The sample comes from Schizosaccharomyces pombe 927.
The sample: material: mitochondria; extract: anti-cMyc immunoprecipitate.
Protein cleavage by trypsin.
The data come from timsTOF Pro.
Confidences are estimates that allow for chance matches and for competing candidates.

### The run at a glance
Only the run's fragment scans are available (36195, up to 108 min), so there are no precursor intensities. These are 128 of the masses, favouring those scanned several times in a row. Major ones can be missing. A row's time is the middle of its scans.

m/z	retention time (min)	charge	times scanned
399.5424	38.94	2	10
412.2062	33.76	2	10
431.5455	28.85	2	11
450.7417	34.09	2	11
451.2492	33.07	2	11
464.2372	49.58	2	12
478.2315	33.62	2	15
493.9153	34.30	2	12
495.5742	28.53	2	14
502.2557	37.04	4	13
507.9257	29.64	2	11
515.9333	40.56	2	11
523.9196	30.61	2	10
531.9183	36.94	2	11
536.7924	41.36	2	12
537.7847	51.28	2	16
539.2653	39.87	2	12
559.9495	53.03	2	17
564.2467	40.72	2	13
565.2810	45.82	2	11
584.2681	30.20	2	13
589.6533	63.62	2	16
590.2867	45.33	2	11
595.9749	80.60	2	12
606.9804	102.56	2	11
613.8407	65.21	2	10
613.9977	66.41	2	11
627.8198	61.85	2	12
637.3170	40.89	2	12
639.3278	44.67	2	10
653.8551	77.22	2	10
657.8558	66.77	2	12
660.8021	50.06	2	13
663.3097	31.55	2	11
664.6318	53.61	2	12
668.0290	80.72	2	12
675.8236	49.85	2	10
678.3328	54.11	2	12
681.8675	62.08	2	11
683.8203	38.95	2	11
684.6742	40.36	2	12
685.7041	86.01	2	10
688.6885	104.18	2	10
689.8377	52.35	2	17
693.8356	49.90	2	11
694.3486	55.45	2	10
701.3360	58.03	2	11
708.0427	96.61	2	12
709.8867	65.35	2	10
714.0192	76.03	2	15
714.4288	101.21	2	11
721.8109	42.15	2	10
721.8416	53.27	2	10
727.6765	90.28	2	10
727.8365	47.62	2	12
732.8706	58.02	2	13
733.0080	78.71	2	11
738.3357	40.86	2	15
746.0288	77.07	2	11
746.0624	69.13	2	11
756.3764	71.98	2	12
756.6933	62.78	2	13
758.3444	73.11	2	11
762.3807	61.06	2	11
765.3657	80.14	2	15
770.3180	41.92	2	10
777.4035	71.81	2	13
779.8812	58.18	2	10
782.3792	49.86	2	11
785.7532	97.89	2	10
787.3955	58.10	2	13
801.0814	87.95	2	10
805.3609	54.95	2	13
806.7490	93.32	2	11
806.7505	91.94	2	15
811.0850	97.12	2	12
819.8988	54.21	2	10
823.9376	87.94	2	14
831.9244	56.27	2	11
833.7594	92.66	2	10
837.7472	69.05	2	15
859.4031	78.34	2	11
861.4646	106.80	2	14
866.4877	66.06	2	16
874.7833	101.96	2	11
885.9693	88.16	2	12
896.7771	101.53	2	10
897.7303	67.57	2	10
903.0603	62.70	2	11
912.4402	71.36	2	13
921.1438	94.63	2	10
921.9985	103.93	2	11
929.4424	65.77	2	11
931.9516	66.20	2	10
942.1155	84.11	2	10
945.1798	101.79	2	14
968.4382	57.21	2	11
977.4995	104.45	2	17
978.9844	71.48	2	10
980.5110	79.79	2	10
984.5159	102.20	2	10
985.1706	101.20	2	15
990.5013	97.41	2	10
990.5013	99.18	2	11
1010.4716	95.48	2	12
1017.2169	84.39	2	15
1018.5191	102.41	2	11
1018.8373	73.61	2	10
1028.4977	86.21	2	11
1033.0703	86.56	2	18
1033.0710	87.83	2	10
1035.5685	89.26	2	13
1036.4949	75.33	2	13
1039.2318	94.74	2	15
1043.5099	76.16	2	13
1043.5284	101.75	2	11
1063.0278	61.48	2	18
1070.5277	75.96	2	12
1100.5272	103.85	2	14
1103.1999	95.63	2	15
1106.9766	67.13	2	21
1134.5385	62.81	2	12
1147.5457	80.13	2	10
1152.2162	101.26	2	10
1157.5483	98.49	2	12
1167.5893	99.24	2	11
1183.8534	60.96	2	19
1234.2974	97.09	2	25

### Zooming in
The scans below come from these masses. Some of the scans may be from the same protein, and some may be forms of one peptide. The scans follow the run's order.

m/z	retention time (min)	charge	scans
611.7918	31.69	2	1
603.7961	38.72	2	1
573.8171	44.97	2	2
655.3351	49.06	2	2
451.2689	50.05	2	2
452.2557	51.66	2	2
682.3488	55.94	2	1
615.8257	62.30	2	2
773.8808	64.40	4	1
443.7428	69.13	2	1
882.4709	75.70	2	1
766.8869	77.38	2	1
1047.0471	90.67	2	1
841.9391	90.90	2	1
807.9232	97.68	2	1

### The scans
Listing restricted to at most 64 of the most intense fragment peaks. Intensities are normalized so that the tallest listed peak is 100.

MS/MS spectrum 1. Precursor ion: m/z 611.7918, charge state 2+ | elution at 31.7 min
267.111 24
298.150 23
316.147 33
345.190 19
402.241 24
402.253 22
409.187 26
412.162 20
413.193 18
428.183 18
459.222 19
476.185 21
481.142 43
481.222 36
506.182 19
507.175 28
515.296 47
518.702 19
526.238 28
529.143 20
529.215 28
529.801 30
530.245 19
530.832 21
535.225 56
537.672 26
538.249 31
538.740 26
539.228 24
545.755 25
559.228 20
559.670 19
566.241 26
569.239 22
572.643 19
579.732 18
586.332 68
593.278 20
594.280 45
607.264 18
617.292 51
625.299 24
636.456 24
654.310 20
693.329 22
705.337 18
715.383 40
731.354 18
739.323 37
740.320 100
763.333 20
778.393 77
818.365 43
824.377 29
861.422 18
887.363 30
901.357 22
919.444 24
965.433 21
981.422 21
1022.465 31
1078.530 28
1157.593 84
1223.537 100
Assignment: VTDEQAVAM(ox)SR, probability 90%
Fragment matches: y7 = 778.39, y6-CH4SO = 586.33, y5-CH4SO = 515.30, b3 = 316.15, y9 = 1022.47, y3 = 409.19, y3-CH4SO = 345.19

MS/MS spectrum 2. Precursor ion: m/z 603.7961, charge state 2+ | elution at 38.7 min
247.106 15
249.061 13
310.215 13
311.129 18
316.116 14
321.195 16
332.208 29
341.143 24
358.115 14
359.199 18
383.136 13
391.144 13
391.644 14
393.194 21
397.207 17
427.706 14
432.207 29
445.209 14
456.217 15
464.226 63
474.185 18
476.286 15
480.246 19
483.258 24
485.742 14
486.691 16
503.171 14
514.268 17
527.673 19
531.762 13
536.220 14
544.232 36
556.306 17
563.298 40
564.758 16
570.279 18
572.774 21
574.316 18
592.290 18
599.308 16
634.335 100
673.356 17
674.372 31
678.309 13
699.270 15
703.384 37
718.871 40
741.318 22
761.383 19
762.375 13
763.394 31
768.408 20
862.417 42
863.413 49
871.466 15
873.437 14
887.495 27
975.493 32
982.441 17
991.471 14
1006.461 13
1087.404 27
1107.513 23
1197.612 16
Assignment: VTDEQAVAMSR, probability 99%
Fragment matches: y6 = 634.34, y4 = 464.23, y5 = 563.30, y10 = 1107.51, y3 = 393.19, y8-H2O = 873.44, y9 = 1006.46

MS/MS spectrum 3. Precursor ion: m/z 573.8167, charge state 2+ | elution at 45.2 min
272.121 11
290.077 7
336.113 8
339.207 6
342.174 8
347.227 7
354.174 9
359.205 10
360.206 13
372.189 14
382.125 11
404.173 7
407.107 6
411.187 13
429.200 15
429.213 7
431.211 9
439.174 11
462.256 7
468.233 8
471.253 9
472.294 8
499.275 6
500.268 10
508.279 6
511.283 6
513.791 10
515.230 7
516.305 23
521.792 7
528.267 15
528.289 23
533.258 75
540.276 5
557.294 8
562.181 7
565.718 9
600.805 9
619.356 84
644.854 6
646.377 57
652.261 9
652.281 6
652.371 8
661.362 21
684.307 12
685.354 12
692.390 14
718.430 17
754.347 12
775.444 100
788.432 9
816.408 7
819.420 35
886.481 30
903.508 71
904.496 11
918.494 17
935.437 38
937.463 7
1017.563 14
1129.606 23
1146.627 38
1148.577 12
Assignment: DKQGVFLPSR, probability 99%
Fragment matches: y7 = 775.44, y5 = 619.36, y8 = 903.51, prec = 1146.63, y8-NH3 = 886.48, y9^2+ = 516.31, y6 = 718.43, b3 = 372.19, y3 = 359.21, b3-H2O = 354.17, b7 = 788.43, y4 = 472.29, y3-NH3 = 342.17, b4 = 429.21

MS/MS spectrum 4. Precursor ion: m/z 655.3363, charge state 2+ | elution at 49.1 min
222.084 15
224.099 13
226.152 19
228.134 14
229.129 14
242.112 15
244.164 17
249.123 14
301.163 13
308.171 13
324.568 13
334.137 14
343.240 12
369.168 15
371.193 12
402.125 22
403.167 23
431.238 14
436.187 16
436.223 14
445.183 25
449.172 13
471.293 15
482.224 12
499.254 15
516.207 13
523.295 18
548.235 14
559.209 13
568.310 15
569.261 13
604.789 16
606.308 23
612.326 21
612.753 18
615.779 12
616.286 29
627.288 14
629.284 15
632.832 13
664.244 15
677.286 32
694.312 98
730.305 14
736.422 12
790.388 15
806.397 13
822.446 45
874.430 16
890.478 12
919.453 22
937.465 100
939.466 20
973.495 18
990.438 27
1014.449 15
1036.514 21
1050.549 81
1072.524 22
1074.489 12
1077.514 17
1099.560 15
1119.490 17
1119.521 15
Assignment: ASTIDSTYQVPK, probability 99%
Fragment matches: y8 = 937.47, y9 = 1050.55, y7 = 822.45, y8-H2O = 919.45, y2 = 244.16, y4 = 471.29, b3-H2O = 242.11, y3 = 343.24

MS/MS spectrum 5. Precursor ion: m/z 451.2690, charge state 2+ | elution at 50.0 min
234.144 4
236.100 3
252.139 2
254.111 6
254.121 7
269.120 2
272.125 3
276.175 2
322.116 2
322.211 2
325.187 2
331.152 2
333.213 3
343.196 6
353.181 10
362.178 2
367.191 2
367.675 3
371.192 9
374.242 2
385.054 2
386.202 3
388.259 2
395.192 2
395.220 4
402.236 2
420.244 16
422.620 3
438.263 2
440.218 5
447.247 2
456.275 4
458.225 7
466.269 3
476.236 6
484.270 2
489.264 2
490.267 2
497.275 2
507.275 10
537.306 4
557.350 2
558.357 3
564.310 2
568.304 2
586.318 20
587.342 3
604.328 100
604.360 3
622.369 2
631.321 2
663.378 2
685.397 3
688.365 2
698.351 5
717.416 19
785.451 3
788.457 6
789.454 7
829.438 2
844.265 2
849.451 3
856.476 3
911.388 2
Assignment: LAIPSSVSK, probability 99%
Fragment matches: y6 = 604.33, y6-H2O = 586.32, y7 = 717.42, y4 = 420.24, y5 = 507.28, internal-PSSV = 371.19, internal-PSSVS = 458.23, internal-PSS-H2O = 254.11, y8 = 788.46, y2 = 234.14, internal-PSS = 272.13, y3 = 333.21, y4-H2O = 402.24, y5-H2O = 489.26

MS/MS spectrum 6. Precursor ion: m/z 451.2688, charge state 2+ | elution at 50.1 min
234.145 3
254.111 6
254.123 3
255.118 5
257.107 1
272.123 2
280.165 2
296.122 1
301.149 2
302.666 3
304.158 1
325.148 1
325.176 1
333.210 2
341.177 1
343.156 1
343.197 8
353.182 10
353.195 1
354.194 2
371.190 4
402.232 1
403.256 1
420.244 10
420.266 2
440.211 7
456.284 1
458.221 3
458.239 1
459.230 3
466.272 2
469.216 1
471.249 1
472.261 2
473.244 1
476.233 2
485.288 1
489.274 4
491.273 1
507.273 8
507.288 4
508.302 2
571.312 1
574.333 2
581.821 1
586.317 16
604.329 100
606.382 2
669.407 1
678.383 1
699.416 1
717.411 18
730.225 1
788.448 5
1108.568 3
The same precursor as scan 5 and at about the same time. The peaks in common include scan 5's y2, y3, y4, y5, y6, y7 and y8.
Assignment: LAIPSSVSK, probability 99%
Fragment matches: y6 = 604.33, y7 = 717.41, y6-H2O = 586.32, y4 = 420.24, y5 = 507.27, internal-PSS-H2O = 254.11, y8 = 788.45, internal-PSSV = 371.19, y2 = 234.15, y6^2+ = 302.67, internal-PSSVS = 458.22, internal-PSS = 272.12, y3 = 333.21, y4-H2O = 402.23

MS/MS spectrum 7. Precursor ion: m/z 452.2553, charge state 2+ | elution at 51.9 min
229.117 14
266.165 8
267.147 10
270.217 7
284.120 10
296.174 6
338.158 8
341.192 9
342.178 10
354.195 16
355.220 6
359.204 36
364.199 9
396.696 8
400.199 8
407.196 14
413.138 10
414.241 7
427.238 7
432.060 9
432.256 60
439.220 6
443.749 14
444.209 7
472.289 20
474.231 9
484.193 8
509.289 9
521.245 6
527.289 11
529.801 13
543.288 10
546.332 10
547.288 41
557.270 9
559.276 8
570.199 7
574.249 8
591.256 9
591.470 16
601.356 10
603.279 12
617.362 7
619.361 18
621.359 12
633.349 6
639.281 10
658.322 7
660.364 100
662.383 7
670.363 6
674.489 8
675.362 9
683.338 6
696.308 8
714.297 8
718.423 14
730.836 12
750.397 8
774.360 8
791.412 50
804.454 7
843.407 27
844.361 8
Against scan 3, this peptide measures about 243.12 Da lighter. Recurring here: that scan's y3, y4, y5 and y6.
Assignment: QGVFLPSR, probability 98%
Fragment matches: y3 = 359.20, y4 = 472.29, y5 = 619.36, prec-NH3^2+ = 443.75, y6 = 718.42, b5-H2O = 527.29, y3-NH3 = 342.18, b3-H2O = 267.15, y5-H2O = 601.36, y3-H2O = 341.19

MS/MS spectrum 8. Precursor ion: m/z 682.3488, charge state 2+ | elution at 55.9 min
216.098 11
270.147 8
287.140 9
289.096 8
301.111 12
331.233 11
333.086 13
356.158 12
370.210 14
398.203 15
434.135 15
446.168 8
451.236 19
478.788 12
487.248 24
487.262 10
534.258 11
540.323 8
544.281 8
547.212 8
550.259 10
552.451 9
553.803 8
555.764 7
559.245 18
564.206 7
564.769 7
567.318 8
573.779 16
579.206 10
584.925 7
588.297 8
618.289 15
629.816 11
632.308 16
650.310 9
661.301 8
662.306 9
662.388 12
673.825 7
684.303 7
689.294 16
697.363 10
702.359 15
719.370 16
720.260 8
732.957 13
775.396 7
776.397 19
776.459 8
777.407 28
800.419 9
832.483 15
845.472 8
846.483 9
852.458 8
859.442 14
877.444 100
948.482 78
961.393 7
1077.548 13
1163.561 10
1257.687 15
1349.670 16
Assignment: SLSQATGC(cam)DILAK, probability 99%
Fragment matches: y8 = 877.44, y9 = 948.48, b5 = 487.25, y7 = 776.40, y11-NH3^2+ = 573.78, y6 = 719.37, b4-H2O = 398.20, internal-TGC(cam)D = 434.14, y8-H2O = 859.44, internal-GC(cam)D = 333.09, y3 = 331.23, y12-H2O^2+ = 629.82, y11 = 1163.56, b3-H2O = 270.15, internal-GC(cam)DI = 446.17, b6 = 588.30, prec-NH3^2+ = 673.83

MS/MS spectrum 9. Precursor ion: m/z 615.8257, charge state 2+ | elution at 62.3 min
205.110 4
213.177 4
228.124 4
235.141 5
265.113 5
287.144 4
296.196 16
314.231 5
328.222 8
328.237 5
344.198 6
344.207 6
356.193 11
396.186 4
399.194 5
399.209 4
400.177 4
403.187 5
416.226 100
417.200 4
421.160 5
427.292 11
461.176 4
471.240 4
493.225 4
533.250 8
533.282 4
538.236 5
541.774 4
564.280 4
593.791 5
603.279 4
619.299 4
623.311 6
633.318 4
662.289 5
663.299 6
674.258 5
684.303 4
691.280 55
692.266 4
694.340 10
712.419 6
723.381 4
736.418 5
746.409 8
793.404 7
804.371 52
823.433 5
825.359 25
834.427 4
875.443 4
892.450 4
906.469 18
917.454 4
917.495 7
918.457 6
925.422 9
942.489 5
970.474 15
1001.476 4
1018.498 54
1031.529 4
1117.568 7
Assignment: IVTLLC(cam)DPGSR, probability 99%
Fragment matches: y4 = 416.23, y6 = 691.28, y9 = 1018.50, y7 = 804.37, b3-H2O = 296.20, b4 = 427.29, internal-TLL = 328.22, y10 = 1117.57, y6-NH3 = 674.26, y8 = 917.45, y9-NH3 = 1001.48

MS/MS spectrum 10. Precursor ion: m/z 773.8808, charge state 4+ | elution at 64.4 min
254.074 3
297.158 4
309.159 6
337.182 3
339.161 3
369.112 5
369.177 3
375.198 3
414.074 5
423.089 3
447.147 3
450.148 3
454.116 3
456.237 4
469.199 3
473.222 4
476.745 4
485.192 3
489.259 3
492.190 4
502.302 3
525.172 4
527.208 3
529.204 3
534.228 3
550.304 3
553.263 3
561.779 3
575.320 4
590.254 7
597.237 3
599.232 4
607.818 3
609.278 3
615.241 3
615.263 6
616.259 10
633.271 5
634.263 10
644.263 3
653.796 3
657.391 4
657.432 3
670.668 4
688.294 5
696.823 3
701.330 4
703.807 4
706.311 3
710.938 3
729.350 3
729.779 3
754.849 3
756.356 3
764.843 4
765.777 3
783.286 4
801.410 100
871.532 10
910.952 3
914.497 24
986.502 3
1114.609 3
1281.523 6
Assignment: unknown
Some peaks fit a peptide that may have been co-isolated: AC(cam)SNSLLPESIEAR/2 at m/z 773.88, with y3 = 375.20, b6 = 633.27, y7 = 801.41, y8 = 914.50, y10 = 1114.61

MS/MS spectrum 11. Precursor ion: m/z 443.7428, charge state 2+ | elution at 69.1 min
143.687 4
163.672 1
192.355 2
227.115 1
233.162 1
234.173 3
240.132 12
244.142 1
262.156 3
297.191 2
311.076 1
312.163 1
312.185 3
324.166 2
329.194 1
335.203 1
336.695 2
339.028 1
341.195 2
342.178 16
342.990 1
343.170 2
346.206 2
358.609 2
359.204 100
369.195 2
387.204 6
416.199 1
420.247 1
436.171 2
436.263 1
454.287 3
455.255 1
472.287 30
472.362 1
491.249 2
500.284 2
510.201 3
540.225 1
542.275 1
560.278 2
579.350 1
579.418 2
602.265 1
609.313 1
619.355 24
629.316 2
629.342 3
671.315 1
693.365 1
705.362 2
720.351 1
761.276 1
Compared with scan 7, this peptide measures about 17.02 Da lighter. The peaks in common include scan 7's y3, y4 and y5.
Assignment: (pyro)-QGVFLPSR, probability 99%
Fragment matches: y3 = 359.20, y4 = 472.29, y5 = 619.36, y3-NH3 = 342.18, a3 = 240.13, y2 = 262.16, y3-H2O = 341.20, y2-H2O = 244.14, y4-NH3 = 455.26

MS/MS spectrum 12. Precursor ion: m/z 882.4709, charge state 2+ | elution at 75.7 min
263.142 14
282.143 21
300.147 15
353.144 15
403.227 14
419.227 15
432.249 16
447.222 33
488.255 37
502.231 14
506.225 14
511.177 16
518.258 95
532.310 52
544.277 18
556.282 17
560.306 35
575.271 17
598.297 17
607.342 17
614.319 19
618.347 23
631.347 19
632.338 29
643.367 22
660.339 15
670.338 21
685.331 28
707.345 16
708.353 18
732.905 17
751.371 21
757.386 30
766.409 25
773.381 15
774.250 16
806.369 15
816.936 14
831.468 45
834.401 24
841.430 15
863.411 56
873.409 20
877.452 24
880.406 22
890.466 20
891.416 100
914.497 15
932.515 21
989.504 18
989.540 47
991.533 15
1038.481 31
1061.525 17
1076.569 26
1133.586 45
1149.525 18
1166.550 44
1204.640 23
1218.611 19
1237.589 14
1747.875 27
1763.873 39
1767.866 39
Assignment: LDAFIAGSGTGGTIAGISR, probability 99%
Fragment matches: a5 = 532.31, y11 = 989.54, y9 = 831.47, y13 = 1133.59, b5 = 560.31, b4 = 447.22, b8-H2O = 757.39, y12 = 1076.57, y14 = 1204.64, b3-H2O = 282.14, y10 = 932.52, b6 = 631.35, y16^2+ = 732.91, y4 = 432.25, a4 = 419.23, y10-H2O = 914.50, y18-H2O^2+ = 816.94

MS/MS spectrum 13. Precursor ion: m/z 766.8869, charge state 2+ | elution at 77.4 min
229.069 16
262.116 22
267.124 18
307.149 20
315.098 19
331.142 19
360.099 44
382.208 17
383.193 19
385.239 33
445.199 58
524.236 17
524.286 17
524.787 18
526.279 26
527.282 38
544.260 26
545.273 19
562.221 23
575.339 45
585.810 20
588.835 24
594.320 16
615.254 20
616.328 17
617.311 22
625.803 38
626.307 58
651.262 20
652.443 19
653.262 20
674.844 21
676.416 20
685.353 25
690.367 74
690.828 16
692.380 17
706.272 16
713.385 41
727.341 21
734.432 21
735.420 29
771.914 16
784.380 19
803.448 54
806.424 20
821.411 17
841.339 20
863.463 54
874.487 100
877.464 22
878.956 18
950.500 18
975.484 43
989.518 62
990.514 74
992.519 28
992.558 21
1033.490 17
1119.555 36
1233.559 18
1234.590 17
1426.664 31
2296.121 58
Assignment: VSLDEDALDSDIIK, probability 90%
Fragment matches: y8 = 874.49, y6 = 690.37, y9 13C = 990.51, y9 = 989.52, y7 = 803.45, y5 = 575.34, b5 = 544.26

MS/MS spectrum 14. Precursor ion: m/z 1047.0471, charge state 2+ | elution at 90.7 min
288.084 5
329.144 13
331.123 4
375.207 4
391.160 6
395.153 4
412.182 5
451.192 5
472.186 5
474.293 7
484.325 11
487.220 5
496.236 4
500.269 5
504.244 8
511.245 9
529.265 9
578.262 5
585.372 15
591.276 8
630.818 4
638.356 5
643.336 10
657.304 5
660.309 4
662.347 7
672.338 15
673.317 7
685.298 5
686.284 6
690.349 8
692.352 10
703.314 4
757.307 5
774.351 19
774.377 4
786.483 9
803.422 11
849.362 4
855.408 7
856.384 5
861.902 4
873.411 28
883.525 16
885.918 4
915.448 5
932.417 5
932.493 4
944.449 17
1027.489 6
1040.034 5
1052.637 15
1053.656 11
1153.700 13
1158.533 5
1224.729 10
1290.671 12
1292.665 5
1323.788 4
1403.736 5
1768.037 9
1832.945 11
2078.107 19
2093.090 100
Assignment: IFNESVLEDYPAQLVVEK, probability 99%
Fragment matches: prec = 2093.09, y8 = 883.53, b6-H2O = 672.34, y11 = 1290.67, y16 = 1832.95, b7 = 803.42, y7 = 786.48, b5 = 591.28, b4 = 504.24, b6 = 690.35, y4 = 474.29, a6 = 662.35, b6-NH3 = 673.32, internal-FNE = 391.16, b8-NH3 = 915.45, y12 = 1403.74, b4-NH3 = 487.22, internal-NES = 331.12, b3 = 375.21

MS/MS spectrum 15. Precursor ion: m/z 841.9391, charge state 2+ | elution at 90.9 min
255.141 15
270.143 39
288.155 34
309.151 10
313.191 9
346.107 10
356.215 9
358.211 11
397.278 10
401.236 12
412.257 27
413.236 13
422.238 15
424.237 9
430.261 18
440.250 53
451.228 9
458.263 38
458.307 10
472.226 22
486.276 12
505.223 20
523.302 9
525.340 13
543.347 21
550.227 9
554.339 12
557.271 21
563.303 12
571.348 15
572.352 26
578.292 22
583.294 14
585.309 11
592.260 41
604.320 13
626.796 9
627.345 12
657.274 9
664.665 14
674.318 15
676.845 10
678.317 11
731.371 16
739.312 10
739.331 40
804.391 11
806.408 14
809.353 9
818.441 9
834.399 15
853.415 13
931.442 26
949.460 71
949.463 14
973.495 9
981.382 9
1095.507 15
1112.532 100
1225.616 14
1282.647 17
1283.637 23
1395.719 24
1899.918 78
Assignment: SSIIGIYPLFSDNEK, probability 99%
Fragment matches: y9 = 1112.53, b5-H2O = 440.25, y5 = 592.26, y6 = 739.33, b3-H2O = 270.14, b5 = 458.26, b3 = 288.16, y8-H2O = 931.44, y12 = 1395.72, y4 = 505.22, y11 = 1282.65, internal-PLFSDN = 674.32, y7-H2O = 834.40, y9-NH3 = 1095.51, b6 = 571.35, y10 = 1225.62, y8 = 949.46, b4 = 401.24, internal-PLF = 358.21

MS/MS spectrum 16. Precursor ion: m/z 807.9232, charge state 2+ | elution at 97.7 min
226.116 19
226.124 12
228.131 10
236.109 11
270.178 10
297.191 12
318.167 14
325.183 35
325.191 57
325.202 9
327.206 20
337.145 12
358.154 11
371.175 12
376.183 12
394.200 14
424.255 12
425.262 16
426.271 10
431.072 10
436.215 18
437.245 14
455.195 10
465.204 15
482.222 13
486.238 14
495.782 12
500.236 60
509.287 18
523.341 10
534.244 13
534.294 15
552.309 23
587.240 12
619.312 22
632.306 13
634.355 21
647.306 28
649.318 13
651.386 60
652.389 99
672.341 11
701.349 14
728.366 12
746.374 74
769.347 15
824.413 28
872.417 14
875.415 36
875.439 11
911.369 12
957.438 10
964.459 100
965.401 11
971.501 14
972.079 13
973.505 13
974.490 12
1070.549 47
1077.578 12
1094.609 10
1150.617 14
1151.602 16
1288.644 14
Assignment: NIVPQVPSSLDFVEA, probability 99%
Fragment matches: y9 = 964.46, internal-PSSLD = 500.24, b6 = 651.39, internal-PSSLDF = 647.31, b5 = 552.31, b6-NH3 = 634.36, b3 = 327.21, b5-H2O = 534.29, y3 = 318.17, b11 = 1150.62, y12 = 1288.64, b4 = 424.26, b2 = 228.13

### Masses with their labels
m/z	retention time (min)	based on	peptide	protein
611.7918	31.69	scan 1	VTDEQAVAM(ox)SR	cys12
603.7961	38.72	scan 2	VTDEQAVAMSR	cys12
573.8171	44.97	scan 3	DKQGVFLPSR	SPCC63.03
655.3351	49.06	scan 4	ASTIDSTYQVPK	exo2
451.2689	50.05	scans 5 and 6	LAIPSSVSK	SPCC63.03
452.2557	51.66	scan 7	QGVFLPSR	SPCC63.03
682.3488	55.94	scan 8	SLSQATGC(cam)DILAK	cys12
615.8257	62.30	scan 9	IVTLLC(cam)DPGSR	cys12
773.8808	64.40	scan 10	unknown	-
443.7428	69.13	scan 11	(pyro)-QGVFLPSR	SPCC63.03
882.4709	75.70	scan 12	LDAFIAGSGTGGTIAGISR	cys12
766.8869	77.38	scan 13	VSLDEDALDSDIIK	exo2
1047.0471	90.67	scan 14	IFNESVLEDYPAQLVVEK	exo2
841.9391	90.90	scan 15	SSIIGIYPLFSDNEK	SPCC63.03
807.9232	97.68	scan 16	NIVPQVPSSLDFVEA	cys12

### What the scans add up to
- Scans 1, 2, 8, 9, 12 and 16: 5 peptides of Cysteine synthase 2 (cys12, P87131). These scans cover residues 60-72, 220-238, 312-322, 356-366 and 381-395 of its 395 residues.
- Scans 3, 5, 6, 7, 11 and 15: 4 peptides of Uncharacterized J domain-containing protein C63.03 (SPCC63.03, Q9Y7T0). These scans cover residues 555-578 and 597-606 of its 612 residues.
- Scans 4, 13 and 14: 3 peptides of 5'-3' exoribonuclease 1 (exo2, P40383). These scans cover residues 863-880, 1080-1093 and 1099-1110 of its 1328 residues.